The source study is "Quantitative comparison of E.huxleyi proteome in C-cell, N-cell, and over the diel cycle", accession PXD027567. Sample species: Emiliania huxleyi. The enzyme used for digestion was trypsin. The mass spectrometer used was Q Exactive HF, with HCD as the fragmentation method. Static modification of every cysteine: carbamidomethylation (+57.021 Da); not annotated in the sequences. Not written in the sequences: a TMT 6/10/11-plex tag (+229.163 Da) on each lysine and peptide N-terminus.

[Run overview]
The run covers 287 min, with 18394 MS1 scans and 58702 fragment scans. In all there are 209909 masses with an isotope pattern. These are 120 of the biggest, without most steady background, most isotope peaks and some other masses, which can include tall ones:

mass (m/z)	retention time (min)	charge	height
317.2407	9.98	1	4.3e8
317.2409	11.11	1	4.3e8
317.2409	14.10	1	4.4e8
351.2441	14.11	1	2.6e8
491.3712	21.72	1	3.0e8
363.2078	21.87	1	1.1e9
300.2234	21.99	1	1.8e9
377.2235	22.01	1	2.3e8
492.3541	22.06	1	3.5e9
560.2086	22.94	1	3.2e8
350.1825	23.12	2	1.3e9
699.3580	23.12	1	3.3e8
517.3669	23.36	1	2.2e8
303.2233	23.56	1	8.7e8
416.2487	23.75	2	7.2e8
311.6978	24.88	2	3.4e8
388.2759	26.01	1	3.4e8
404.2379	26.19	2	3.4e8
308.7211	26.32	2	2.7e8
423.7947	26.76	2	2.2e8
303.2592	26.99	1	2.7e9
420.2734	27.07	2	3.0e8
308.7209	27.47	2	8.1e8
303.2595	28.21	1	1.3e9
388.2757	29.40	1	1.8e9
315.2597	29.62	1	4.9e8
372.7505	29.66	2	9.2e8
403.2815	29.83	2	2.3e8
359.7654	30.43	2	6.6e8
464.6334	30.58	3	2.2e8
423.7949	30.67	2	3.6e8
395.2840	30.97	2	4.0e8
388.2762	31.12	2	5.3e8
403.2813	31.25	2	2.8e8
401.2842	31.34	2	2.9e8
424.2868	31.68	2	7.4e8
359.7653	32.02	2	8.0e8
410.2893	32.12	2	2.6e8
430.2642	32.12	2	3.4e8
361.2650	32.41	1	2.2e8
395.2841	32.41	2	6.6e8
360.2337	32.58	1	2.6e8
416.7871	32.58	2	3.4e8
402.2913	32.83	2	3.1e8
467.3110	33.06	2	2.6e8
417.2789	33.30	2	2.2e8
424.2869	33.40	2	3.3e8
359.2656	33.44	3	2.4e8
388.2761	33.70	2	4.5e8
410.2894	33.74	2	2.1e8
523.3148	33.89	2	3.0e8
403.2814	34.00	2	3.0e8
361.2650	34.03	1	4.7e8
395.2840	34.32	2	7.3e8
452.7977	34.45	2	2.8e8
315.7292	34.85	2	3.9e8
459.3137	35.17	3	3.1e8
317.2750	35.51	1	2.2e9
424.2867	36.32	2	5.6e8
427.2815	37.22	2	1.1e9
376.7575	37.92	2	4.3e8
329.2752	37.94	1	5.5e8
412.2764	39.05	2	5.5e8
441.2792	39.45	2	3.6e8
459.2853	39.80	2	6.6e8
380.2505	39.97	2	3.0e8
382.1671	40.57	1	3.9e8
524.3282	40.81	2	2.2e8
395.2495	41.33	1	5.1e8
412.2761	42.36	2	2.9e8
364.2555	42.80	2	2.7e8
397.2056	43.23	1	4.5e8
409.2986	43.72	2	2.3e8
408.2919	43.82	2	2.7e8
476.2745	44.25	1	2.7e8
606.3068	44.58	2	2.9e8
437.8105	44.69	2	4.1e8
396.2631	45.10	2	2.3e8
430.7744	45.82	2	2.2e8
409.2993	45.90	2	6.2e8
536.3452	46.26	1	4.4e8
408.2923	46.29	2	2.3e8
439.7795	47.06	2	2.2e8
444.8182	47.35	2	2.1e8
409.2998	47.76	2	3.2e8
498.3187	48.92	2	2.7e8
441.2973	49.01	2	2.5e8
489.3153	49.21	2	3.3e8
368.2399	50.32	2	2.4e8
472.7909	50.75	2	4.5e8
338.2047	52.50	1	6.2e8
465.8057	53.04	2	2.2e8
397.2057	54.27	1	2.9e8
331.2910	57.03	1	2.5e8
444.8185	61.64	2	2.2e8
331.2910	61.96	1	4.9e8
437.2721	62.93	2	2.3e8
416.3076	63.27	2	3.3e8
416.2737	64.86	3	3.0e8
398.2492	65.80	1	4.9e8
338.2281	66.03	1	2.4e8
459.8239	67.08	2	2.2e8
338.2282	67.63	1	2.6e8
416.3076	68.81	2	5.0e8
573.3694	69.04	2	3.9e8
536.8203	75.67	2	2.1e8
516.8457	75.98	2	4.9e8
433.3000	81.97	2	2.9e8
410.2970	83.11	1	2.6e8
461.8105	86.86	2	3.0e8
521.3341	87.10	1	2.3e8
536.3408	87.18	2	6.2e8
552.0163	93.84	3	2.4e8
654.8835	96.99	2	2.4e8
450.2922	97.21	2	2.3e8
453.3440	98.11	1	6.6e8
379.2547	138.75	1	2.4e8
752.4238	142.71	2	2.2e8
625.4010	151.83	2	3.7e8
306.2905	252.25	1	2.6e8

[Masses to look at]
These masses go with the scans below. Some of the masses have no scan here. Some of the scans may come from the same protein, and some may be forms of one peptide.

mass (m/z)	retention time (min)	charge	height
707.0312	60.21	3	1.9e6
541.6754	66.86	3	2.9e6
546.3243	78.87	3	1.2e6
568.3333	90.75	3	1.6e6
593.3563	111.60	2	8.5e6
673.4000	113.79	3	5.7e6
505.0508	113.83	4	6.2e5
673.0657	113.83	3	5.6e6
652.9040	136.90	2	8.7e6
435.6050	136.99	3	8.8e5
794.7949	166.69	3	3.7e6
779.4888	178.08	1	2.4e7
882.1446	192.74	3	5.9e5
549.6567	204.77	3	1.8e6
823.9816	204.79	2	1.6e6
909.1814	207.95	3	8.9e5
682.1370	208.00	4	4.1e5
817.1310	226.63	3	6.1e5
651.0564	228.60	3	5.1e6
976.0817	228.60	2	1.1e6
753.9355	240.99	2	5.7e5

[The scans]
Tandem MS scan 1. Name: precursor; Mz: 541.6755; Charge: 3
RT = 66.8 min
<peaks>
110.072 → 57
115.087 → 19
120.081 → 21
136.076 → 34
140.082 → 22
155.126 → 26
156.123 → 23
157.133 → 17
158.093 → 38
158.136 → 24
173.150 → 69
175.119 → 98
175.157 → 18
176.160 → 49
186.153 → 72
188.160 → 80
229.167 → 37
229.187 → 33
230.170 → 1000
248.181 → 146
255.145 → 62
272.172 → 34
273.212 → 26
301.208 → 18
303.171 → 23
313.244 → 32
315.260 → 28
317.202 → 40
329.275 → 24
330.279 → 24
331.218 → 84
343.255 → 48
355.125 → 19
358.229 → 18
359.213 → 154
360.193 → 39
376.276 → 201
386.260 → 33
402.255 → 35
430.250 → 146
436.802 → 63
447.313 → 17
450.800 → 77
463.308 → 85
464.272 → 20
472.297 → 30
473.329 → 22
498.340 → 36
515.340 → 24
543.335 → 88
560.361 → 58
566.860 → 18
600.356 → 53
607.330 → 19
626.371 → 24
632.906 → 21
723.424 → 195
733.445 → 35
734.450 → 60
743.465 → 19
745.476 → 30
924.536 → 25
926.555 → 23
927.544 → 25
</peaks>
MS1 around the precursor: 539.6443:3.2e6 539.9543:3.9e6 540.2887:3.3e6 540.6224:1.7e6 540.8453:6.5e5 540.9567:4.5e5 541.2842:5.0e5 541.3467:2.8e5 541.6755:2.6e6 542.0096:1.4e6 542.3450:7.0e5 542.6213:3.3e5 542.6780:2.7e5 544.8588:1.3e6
Explained peaks: y1 +K = 376.276 | y2 +S = 463.308 | y3 +Y = 626.371 | y4 +P = 723.424 | y7++ +ALK = 632.906 | b1 +E = 359.213 | b2 +A = 430.250 | b3 +L = 543.335 | b4++ +K = 450.800 | a1 = 331.218 | a2 = 402.255 | a3 = 515.340 | imm. Y = 136.076 | intact tag = 230.170
First choice: EALKPYSK
Estimated confidence: 0.99

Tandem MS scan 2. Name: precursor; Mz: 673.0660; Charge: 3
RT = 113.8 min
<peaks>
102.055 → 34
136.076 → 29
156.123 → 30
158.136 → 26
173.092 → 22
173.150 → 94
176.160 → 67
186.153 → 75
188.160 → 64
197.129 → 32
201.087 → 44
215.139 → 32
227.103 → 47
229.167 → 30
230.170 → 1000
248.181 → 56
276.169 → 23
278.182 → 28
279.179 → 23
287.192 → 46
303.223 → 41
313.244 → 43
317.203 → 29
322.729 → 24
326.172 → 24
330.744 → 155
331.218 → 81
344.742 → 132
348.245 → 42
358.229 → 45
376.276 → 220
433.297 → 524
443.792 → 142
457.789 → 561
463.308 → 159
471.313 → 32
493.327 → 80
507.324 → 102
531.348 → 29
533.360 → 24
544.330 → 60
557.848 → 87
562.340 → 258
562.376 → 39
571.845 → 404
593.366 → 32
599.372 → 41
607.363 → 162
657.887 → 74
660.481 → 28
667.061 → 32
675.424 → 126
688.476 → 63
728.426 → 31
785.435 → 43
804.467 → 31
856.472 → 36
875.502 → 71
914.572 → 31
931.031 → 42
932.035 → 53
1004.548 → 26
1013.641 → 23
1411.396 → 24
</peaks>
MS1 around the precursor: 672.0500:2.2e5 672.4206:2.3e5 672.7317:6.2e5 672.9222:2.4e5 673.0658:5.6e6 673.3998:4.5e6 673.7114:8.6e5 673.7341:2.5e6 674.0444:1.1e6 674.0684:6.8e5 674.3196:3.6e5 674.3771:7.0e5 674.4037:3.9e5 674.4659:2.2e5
Explained peaks: y1 +K = 376.276 | y2 +G = 433.297 | y3 +E = 562.340 | y4 +L = 675.424 | y5 +E = 804.467 | y6 +A = 875.502 | y7 +E = 1004.548 | b1 +T = 331.218 | b2 +K = 688.476 | b2++ = 344.742 | b4 +PE = 914.572 | b4++ = 457.789 | b5 +V = 1013.641 | b5++ = 507.324 | b6++ +E = 571.845 | b7++ +A = 607.363 | b9++ +EL = 728.426 | y3-H2O = 544.330 | a1 = 303.223 | a2 = 660.481 | p-H2O+++ = 667.061 | internal-EA-CO = 173.092 | internal-EA = 201.087 | internal-PE = 227.103 | internal-PEV = 326.172 | imm. E = 102.055 | intact tag = 230.170
First choice: TKPEVEAELEGK
Estimated confidence: 0.99

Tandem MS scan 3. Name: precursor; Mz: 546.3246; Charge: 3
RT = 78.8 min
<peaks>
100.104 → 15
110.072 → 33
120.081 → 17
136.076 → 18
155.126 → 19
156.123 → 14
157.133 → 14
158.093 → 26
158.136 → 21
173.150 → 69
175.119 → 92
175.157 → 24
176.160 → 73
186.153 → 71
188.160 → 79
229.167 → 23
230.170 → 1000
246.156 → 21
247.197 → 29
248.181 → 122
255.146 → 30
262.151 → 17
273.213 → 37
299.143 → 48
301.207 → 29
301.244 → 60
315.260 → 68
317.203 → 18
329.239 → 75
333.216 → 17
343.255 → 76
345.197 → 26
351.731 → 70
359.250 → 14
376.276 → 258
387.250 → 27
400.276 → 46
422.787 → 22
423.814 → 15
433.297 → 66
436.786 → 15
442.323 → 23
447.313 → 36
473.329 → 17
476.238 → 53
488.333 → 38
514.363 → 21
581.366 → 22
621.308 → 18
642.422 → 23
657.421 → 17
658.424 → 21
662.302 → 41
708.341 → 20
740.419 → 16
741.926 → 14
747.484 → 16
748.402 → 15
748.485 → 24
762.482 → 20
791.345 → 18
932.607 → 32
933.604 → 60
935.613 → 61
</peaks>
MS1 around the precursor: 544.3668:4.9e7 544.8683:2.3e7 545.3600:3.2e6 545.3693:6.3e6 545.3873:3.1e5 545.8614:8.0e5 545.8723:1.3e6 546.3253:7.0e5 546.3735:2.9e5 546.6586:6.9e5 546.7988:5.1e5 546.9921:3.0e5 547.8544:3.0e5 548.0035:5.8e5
Explained peaks: y1 +K = 376.276 | y3++ +IK = 423.814 | y4++ +E = 488.333 | y6++ +AD = 581.366 | b2 +MD = 476.238 | b4 +AD = 662.302 | b5 +E = 791.345 | y1-NH3 = 359.250 | a1 = 333.216 | intact tag = 230.170
First choice: MDADEIKK
Estimated confidence: 0.90

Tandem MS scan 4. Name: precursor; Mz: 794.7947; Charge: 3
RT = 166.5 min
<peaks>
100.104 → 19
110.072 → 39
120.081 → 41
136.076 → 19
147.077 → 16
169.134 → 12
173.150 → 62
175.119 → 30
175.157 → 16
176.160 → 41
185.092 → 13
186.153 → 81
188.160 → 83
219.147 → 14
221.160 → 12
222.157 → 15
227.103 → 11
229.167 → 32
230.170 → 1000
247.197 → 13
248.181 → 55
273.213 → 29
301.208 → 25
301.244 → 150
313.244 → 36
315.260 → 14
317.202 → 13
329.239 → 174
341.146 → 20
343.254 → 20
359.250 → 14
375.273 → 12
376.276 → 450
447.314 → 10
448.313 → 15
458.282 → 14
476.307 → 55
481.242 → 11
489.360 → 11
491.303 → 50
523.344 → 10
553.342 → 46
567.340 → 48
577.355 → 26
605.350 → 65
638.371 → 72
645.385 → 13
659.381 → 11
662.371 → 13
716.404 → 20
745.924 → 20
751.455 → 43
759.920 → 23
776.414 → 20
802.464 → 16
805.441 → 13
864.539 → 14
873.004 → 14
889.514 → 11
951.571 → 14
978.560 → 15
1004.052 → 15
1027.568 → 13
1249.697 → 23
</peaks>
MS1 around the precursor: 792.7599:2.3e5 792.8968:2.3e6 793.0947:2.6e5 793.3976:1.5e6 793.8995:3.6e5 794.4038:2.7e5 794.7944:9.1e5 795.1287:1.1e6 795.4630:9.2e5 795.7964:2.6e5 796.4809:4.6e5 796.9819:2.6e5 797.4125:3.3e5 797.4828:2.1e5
Explained peaks: y1 +K = 376.276 | y2 +D = 491.303 | y3 +F = 638.371 | y4 +L = 751.455 | y5 +I = 864.539 | y6 +S = 951.571 | y9 +PSN = 1249.697 | y12++ +GNK = 889.514 | y14++ +FE = 1027.568 | b1 +V = 329.239 | b2 +F = 476.307 | b3 +E = 605.350 | b4 +G = 662.371 | b5 +N = 776.414 | b6++ +K = 567.340 | b8++ +PS = 659.381 | b9++ +N = 716.404 | b10++ +S = 759.920 | b12++ +IL = 873.004 | b14++ +FD = 1004.052 | y1-NH3 = 359.250 | a1 = 301.244 | a2 = 448.313 | a3 = 577.355 | internal-PS = 185.092 | imm. F = 120.081 | intact tag = 230.170
First choice: VFEGNKPSNSILFDK
Estimated confidence: 0.99

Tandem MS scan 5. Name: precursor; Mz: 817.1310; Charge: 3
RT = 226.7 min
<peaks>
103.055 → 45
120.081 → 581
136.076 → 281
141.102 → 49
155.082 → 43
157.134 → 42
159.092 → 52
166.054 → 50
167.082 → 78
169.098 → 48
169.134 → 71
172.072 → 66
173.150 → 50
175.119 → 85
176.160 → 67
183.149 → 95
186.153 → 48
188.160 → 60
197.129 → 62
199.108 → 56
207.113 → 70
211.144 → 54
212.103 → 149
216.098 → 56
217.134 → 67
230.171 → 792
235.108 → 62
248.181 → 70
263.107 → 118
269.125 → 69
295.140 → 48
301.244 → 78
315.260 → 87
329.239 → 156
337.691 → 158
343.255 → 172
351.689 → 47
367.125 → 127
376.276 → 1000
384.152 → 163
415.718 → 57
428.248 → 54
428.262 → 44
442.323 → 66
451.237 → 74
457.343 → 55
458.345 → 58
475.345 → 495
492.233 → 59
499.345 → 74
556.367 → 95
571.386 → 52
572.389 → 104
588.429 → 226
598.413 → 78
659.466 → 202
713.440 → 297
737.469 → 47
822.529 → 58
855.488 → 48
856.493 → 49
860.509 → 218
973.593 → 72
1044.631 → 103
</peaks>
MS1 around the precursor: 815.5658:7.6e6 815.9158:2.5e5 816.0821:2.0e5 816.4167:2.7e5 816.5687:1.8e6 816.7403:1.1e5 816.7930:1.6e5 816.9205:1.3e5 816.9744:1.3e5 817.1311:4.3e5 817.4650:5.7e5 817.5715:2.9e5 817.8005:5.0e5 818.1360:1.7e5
Explained peaks: y1 +K = 376.276 | y2 +V = 475.345 | y3 +L = 588.429 | y4 +A = 659.466 | y5 +Y = 822.529 | b1 +V = 329.239 | b2 +L = 442.323 | b3 +G = 499.345 | b4 +V = 598.413 | b5 +D = 713.440 | b6 +F = 860.509 | b7 +I = 973.593 | b8 +A = 1044.631 | a1 = 301.244 | internal-AP-CO = 141.102 | internal-AP = 169.098 | internal-NG = 172.072 | internal-AY-CO = 207.113 | internal-PN = 212.103 | internal-AY = 235.108 | internal-PNG = 269.125 | internal-PNGD = 384.152 | imm. F = 120.081 | imm. Y = 136.076 | intact tag = 230.171
First choice: VLGVDFIAPNGDEAYALVK
Estimated confidence: 0.99

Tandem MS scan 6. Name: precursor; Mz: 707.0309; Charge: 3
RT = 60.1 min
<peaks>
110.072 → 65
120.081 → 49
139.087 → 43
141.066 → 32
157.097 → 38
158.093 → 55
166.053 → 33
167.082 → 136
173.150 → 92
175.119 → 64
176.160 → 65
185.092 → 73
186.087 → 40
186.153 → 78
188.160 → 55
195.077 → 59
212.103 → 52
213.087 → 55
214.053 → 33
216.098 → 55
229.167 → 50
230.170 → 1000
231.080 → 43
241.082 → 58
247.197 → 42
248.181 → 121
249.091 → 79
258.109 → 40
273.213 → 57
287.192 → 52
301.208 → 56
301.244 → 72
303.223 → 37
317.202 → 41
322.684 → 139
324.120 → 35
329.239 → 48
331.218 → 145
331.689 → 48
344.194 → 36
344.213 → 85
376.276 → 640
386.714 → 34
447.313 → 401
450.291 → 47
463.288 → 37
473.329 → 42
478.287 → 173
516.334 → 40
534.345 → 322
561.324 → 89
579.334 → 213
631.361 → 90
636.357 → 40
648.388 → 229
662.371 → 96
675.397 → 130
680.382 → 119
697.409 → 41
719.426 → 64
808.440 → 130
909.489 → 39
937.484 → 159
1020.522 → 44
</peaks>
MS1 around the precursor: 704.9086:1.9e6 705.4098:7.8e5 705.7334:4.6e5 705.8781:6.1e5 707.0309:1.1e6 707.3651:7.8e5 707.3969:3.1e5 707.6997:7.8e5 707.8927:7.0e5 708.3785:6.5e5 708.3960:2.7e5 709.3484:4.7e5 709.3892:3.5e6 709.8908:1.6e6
Explained peaks: y1 +K = 376.276 | y2 +A = 447.313 | y3 +S = 534.345 | y4 +N = 648.388 | y5 +A = 719.426 | b1 +T = 331.218 | b2 +F = 478.287 | b3 +T = 579.334 | b4 +T = 680.382 | b5 +Q = 808.440 | b6 +E = 937.484 | y3-H2O = 516.334 | y4-NH3 = 631.361 | b3-H2O = 561.324 | b4-H2O = 662.371 | b7-H2O = 1020.522 | a1 = 303.223 | a2 = 450.291 | a6 = 909.489 | internal-NA-CO = 158.093 | internal-NA = 186.087 | internal-TN = 216.098 | internal-TM[Oxidation]-H2O = 231.080 | internal-TM[Oxidation] = 249.091 | internal-QE = 258.109 | imm. F = 120.081 | intact tag = 230.170
First choice: TFTTQETM[Oxidation]TNANSAK
Estimated confidence: 0.99

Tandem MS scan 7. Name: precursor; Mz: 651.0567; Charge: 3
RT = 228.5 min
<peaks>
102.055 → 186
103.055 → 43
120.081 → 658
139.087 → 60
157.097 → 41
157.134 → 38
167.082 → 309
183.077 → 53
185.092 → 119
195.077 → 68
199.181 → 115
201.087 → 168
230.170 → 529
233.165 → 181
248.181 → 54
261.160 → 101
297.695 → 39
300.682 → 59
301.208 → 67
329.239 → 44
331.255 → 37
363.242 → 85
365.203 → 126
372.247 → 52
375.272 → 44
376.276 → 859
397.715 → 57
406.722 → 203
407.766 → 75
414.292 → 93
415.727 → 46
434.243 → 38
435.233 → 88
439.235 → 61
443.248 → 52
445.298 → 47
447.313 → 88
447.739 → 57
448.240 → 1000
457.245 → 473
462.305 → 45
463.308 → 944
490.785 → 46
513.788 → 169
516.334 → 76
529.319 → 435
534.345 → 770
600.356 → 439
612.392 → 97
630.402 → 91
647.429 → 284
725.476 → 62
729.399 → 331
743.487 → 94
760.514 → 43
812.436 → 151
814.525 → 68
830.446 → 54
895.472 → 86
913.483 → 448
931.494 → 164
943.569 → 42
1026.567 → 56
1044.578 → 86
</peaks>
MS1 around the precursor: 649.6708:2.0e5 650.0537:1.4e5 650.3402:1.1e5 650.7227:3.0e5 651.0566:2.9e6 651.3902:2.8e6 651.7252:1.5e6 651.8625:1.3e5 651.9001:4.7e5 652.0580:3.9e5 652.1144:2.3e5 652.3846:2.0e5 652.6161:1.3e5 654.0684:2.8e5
Explained peaks: y1 +K = 376.276 | y2 +S = 463.308 | y3 +A = 534.345 | y4 +I = 647.429 | y5 +L = 760.514 | b1 +A = 301.208 | b2 +L = 414.292 | b3 +D = 529.319 | b4 +A = 600.356 | b5 +E = 729.399 | b6 +T = 830.446 | b7 +T = 931.494 | b8 +L = 1044.578 | y2-H2O = 445.298 | y3-H2O = 516.334 | y4-NH3 = 630.402 | y5-NH3 = 743.487 | y5-NH3++ = 372.247 | b6-H2O = 812.436 | b7-H2O = 913.483 | b8-H2O = 1026.567 | internal-AE-H2O = 183.077 | internal-AE = 201.087 | internal-LF-CO = 233.165 | internal-LF = 261.160 | imm. E = 102.055 | imm. F = 120.081 | intact tag = 230.170
First choice: ALDAETTLFLIASK
Estimated confidence: 0.99

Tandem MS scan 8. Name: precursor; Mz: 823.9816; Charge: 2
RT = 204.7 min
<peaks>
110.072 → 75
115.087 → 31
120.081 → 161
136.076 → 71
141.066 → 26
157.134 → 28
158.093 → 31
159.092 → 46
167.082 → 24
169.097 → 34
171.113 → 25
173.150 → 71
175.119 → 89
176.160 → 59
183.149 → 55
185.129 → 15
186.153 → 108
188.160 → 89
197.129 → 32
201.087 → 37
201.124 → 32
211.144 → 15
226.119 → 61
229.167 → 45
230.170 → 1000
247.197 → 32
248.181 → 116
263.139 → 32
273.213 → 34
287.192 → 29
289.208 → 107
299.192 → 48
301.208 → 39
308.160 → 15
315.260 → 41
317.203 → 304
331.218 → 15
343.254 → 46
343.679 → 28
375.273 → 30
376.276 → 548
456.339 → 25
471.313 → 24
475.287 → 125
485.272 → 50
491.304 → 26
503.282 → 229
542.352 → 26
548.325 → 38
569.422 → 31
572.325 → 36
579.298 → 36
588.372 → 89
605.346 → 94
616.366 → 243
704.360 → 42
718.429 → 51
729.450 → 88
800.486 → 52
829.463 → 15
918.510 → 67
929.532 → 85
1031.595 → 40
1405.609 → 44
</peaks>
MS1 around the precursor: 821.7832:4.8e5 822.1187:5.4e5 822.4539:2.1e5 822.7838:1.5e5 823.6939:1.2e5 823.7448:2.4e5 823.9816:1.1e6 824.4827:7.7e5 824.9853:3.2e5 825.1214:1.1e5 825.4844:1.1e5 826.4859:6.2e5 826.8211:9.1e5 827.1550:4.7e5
Explained peaks: y1 +K = 376.276 | y2 +D = 491.304 | y3 +G = 548.325 | y4 +G = 605.346 | y5 +L = 718.429 | y7 +AE = 918.510 | y8 +L = 1031.595 | b1 +S = 317.203 | b2 +W = 503.282 | b3 +L = 616.366 | b4 +L = 729.450 | b5 +A = 800.486 | b6 +E = 929.532 | y6-H2O = 829.463 | b2-H2O = 485.272 | a1 = 289.208 | a2 = 475.287 | a3 = 588.372 | internal-LA-CO = 157.134 | internal-LG = 171.113 | internal-LA = 185.129 | internal-AE = 201.087 | imm. W = 159.092 | intact tag = 230.170
First choice: SWLLAELGGDK
Estimated confidence: 0.99

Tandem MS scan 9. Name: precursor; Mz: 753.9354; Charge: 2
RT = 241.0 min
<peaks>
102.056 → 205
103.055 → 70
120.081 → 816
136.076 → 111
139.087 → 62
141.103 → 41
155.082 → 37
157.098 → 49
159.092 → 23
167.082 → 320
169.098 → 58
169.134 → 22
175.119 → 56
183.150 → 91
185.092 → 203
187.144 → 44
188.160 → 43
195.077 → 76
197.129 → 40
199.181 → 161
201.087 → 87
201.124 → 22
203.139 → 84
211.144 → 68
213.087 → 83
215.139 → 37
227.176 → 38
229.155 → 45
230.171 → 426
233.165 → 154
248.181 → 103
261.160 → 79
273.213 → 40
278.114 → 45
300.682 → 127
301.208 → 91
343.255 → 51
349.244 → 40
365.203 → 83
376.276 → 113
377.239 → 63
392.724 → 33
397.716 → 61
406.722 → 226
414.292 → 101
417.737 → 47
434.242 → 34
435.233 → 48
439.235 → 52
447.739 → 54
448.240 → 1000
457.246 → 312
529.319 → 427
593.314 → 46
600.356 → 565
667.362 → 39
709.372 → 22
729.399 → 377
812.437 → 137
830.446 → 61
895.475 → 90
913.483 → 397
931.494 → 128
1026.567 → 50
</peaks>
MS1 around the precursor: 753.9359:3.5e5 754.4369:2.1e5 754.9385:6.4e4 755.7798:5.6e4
Relative to scan 7, this peptide measures about 444.29 Da lighter. The peaks in common include that scan's b1, b2, b3, b4, b5, b6 and b7. Moved by the same mass: scan 7's y4 to 203.139 (y2 here).
Explained peaks: y2 +IA = 203.139 | b1 +A = 301.208 | b2 +L = 414.292 | b3 +D = 529.319 | b4 +A = 600.356 | b5 +E = 729.399 | b6 +T = 830.446 | b7 +T = 931.494 | b6-H2O = 812.437 | b7-H2O = 913.483 | b8-H2O = 1026.567 | a1 = 273.213 | imm. E = 102.056 | imm. F = 120.081 | intact tag = 230.171
First choice: ALDAETTLFLIA
Estimated confidence: 0.99

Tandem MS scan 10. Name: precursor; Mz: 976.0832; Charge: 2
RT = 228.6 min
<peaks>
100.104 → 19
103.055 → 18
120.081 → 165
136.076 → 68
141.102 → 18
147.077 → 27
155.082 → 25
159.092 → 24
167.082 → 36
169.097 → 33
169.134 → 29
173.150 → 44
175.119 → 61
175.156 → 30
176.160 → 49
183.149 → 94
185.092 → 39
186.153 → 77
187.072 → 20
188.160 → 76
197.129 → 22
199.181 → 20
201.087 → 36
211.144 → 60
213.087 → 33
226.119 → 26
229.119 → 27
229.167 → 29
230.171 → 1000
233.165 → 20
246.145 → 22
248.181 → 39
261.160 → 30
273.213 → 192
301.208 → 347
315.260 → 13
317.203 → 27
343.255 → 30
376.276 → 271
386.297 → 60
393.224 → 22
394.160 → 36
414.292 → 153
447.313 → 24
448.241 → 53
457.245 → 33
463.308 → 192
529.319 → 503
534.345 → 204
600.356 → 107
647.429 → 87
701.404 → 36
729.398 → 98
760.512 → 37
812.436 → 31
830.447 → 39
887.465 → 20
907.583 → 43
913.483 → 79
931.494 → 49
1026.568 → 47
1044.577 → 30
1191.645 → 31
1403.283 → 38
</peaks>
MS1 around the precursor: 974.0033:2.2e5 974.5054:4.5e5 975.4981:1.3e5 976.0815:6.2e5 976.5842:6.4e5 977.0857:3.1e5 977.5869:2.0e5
The same neutral mass as scan 7, in a different charge state and at about the same time. Recurring here: that scan's b6, b7, b8, y1, y2, y3, y4 and y5.
Explained peaks: y1 +K = 376.276 | y2 +S = 463.308 | y3 +A = 534.345 | y4 +I = 647.429 | y5 +L = 760.512 | y6 +F = 907.583 | b1 +A = 301.208 | b2 +L = 414.292 | b3 +D = 529.319 | b4 +A = 600.356 | b5 +E = 729.398 | b6 +T = 830.447 | b7 +T = 931.494 | b8 +L = 1044.577 | b9 +F = 1191.645 | b6-H2O = 812.436 | b7-H2O = 913.483 | b8-H2O = 1026.568 | a1 = 273.213 | a2 = 386.297 | a5 = 701.404 | internal-DA = 187.072 | internal-AE = 201.087 | internal-LD = 229.119 | internal-LF-CO = 233.165 | internal-LF = 261.160 | imm. F = 120.081 | intact tag = 230.171
First choice: ALDAETTLFLIASK
Estimated confidence: 0.99

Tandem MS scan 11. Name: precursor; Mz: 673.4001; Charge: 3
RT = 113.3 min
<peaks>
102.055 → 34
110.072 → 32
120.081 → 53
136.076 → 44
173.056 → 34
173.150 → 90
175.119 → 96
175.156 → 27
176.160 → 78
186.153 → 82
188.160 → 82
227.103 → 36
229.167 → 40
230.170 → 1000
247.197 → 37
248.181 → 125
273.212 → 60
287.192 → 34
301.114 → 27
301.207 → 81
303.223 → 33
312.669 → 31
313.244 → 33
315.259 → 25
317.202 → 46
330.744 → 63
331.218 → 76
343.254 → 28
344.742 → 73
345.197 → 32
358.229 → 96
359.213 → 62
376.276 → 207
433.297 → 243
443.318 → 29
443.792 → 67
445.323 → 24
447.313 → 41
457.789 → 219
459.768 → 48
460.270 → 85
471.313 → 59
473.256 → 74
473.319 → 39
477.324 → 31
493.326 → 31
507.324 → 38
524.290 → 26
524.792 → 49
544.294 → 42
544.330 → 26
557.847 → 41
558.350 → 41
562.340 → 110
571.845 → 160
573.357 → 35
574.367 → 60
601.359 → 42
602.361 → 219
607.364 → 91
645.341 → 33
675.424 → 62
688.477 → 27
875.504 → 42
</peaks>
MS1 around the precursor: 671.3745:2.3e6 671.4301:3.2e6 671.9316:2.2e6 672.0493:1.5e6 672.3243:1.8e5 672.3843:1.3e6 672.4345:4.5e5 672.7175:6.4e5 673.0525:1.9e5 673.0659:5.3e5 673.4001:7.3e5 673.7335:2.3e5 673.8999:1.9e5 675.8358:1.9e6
Explained peaks: y1 +K = 376.276 | y2 +G = 433.297 | y3 +E = 562.340 | y4 +L = 675.424 | y6 +AE = 875.504 | b1 +T = 331.218 | b2 +K = 688.477 | b2++ = 344.742 | b4++ +PE = 457.789 | b5++ +V = 507.324 | b6++ +E = 571.845 | b7++ +A = 607.364 | y3-H2O = 544.330 | a1 = 303.223 | imm. E = 102.055 | intact tag = 230.170
First choice: TKPEVEAELEGK at M+1
Estimated confidence: 0.99

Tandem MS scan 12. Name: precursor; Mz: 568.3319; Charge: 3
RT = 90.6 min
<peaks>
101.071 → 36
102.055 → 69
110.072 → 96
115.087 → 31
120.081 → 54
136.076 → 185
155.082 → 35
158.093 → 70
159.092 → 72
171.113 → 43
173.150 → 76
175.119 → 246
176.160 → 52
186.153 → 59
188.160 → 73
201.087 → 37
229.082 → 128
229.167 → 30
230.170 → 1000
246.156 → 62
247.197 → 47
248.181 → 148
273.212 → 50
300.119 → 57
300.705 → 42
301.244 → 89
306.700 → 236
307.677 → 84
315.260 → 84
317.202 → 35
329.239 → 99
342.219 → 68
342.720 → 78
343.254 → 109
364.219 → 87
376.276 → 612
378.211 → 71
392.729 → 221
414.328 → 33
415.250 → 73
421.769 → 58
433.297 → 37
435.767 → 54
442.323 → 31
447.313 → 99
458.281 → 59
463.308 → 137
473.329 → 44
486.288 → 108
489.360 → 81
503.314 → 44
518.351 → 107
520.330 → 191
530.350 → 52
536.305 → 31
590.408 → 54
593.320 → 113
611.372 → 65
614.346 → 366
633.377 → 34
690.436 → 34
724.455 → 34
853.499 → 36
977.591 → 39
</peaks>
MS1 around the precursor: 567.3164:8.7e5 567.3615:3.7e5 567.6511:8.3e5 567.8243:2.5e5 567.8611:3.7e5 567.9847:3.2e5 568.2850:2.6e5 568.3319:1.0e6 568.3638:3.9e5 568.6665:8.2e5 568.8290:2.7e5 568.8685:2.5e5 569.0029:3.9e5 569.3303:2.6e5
Explained peaks: y1 +K = 376.276 | y2 +S = 463.308 | y3 +G = 520.330 | y5 +GL = 690.436 | b3 +GGA = 415.250 | b4 +A = 486.288 | b5 +Q = 614.346 | imm. Q = 101.071 | intact tag = 230.170
First choice: GGAAQIGAASGLGSK
Estimated confidence: 0.85
Other contenders: LRELEAEDAAK (confidence 0.10)

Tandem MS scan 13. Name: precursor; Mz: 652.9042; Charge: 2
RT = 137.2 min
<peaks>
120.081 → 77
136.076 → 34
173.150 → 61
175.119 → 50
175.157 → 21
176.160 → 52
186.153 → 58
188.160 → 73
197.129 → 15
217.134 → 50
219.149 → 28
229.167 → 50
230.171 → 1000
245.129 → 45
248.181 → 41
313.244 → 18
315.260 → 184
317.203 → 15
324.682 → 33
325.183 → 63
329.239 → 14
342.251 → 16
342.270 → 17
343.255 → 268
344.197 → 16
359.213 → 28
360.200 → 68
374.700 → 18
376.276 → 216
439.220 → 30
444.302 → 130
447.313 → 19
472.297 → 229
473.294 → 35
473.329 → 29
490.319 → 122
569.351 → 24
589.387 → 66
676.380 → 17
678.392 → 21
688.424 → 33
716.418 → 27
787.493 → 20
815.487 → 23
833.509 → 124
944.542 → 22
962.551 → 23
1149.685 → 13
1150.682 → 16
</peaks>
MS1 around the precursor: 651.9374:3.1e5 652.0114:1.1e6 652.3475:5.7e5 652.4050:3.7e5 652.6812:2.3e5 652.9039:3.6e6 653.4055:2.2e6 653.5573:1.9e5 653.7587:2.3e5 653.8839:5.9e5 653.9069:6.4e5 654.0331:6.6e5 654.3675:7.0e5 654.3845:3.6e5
Explained peaks: y1 +K = 376.276 | y2 +N = 490.319 | y3 +V = 589.387 | y5 +PF = 833.509 | y6 +E = 962.551 | b1 +L = 343.255 | b2 +E = 472.297 | b3 +P = 569.351 | b4 +F = 716.418 | b5 +V = 815.487 | y2-NH3 = 473.294 | y6-H2O = 944.542 | a1 = 315.260 | a2 = 444.302 | a4 = 688.424 | a5 = 787.493 | internal-PF-CO = 217.134 | internal-PF = 245.129 | internal-PFV = 344.197 | imm. F = 120.081 | intact tag = 230.171
First choice: LEPFVNK
Estimated confidence: 0.85

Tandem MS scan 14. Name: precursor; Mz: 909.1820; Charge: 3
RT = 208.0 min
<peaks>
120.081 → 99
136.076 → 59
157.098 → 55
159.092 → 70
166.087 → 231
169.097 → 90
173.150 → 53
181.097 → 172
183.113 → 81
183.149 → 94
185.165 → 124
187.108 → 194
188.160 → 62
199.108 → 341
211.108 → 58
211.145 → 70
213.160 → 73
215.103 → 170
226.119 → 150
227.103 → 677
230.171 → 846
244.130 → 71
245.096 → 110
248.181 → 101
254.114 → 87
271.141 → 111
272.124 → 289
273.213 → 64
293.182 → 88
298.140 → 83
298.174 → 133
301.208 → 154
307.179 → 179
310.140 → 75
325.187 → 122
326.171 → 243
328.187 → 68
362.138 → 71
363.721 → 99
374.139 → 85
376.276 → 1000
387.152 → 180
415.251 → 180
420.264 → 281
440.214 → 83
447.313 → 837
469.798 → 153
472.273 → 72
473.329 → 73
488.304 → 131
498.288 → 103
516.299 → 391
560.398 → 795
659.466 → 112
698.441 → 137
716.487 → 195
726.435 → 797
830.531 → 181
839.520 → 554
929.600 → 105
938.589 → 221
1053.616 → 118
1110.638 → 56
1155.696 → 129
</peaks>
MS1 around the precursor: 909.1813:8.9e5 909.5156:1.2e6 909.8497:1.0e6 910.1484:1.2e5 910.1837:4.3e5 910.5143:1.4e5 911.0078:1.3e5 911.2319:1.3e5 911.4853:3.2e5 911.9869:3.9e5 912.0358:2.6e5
Explained peaks: y1 +K = 376.276 | y2 +A = 447.313 | y3 +L = 560.398 | y4 +V = 659.466 | y5 +G = 716.487 | y6 +N = 830.531 | y7 +V = 929.600 | y9 +PE = 1155.696 | b1 +A = 301.208 | b2 +N = 415.251 | b3 +T = 516.299 | b5 +PI = 726.435 | b6 +L = 839.520 | b7 +V = 938.589 | b8 +D = 1053.616 | b9 +G = 1110.638 | b3-H2O = 498.288 | a1 = 273.213 | a3 = 488.304 | a5 = 698.441 | internal-GV = 157.098 | internal-TP-H2O = 181.097 | internal-PI-CO = 183.149 | internal-LV-CO = 185.165 | internal-VD-CO = 187.108 | internal-TP = 199.108 | internal-PI = 211.145 | internal-LV = 213.160 | internal-VD = 215.103 | internal-PE = 227.103 | internal-M[Oxidation]P = 245.096 | internal-VNG = 271.141 | internal-VDG = 272.124 | internal-PEV = 326.171 | internal-LVD = 328.187 | internal-DVM[Oxidation] = 362.138 | internal-M[Oxidation]PE = 374.139 | internal-DGVD = 387.152 | internal-PEVN = 440.214 | intact tag = 230.171
First choice: ANTPILVDGVDVM[Oxidation]PEVNGVLAK
Estimated confidence: 0.99

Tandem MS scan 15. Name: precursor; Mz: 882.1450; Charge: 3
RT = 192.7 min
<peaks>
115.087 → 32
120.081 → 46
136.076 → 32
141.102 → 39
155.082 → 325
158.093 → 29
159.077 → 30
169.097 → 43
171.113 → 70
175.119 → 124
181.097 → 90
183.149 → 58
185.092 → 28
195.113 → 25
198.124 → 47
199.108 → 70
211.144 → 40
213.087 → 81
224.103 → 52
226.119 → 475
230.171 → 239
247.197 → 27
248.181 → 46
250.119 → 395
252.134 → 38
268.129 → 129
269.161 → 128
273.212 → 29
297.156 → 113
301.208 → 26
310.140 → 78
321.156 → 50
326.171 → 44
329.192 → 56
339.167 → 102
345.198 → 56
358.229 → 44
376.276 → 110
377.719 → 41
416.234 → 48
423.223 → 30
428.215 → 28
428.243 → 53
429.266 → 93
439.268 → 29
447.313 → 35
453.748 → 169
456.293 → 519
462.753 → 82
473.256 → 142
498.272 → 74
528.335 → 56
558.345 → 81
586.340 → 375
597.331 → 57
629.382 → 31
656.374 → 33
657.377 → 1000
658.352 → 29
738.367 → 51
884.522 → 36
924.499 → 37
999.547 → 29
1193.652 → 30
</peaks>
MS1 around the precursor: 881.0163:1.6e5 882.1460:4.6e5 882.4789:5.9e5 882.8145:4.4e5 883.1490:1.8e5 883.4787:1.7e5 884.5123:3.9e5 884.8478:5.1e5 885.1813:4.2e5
Explained peaks: y1 +R = 175.119 | y4 +PLA = 456.293 | y6 +SD = 658.352 | y8 +LL = 884.522 | y9 +D = 999.547 | y11 +PP = 1193.652 | y11++ = 597.331 | b1 +D = 345.198 | b2 +A = 416.234 | b3 +G = 473.256 | b4 +I = 586.340 | b5 +A = 657.377 | y1-NH3 = 158.093 | y4-NH3 = 439.268 | b8-H2O = 924.499 | a4 = 558.345 | a5 = 629.382 | internal-APG = 226.119 | internal-AAPG = 297.156 | internal-PPD = 310.140 | internal-PDL = 326.171 | internal-PPDL = 423.223 | internal-PTSAA = 428.215 | intact tag = 230.171
First choice: DAGIAPTSAAAPGAAPPDLLSDPLAR
Estimated confidence: 0.90

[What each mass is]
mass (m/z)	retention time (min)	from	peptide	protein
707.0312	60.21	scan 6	TFTTQETM[Oxidation]TNANSAK	Glucose-6-phosphate isomerase (A0A7S3S8E4)
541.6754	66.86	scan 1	EALKPYSK	Glucose-6-phosphate isomerase (A0A7S3S8E4)
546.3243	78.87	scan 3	MDADEIKK	Glucose-6-phosphate isomerase (A0A7S3S8E4)
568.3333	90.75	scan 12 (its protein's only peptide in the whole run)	GGAAQIGAASGLGSK	Plastid lipid-associated protein/fibrillin conserved domain-containing protein (R1ENJ6) (rests on one peptide)
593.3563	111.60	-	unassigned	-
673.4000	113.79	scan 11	TKPEVEAELEGK at M+1	Glucose-6-phosphate isomerase (A0A7S3S8E4)
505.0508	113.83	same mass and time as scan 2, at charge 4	TKPEVEAELEGK	Glucose-6-phosphate isomerase (A0A7S3S8E4)
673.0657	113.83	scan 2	TKPEVEAELEGK	Glucose-6-phosphate isomerase (A0A7S3S8E4)
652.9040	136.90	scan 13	LEPFVNK	Glucose-6-phosphate isomerase (A0A7S3S8E4)
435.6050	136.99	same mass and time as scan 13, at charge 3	LEPFVNK	Glucose-6-phosphate isomerase (A0A7S3S8E4)
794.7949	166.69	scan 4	VFEGNKPSNSILFDK	Glucose-6-phosphate isomerase (A0A7S3S8E4)
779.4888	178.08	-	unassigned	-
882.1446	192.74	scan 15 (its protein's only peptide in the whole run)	DAGIAPTSAAAPGAAPPDLLSDPLAR	Uncharacterized protein (R1DX72) (rests on one peptide)
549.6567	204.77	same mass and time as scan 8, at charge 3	SWLLAELGGDK	Glucose-6-phosphate isomerase (A0A7S3S8E4)
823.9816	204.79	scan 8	SWLLAELGGDK	Glucose-6-phosphate isomerase (A0A7S3S8E4)
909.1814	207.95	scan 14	ANTPILVDGVDVM[Oxidation]PEVNGVLAK	Glucose-6-phosphate isomerase (A0A7S3S8E4)
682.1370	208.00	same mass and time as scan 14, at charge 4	ANTPILVDGVDVM[Oxidation]PEVNGVLAK	Glucose-6-phosphate isomerase (A0A7S3S8E4)
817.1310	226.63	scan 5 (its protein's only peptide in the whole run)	VLGVDFIAPNGDEAYALVK	Uncharacterized protein (A0A7S3W7H8) (rests on one peptide)
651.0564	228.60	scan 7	ALDAETTLFLIASK	Glucose-6-phosphate isomerase (A0A7S3S8E4)
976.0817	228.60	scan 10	ALDAETTLFLIASK	Glucose-6-phosphate isomerase (A0A7S3S8E4)
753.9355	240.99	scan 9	ALDAETTLFLIA	Glucose-6-phosphate isomerase (A0A7S3S8E4)

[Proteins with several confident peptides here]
- Scans 1, 2, 3, 4, 6, 7, 8, 9, 10, 11, 13 and 14: 10 peptides of Glucose-6-phosphate isomerase (EHUX00137_LOCUS16099, A0A7S3S8E4). These scans cover residues 100-128, 162-169, 191-230, 440-459 and 465-479 of its 555 residues.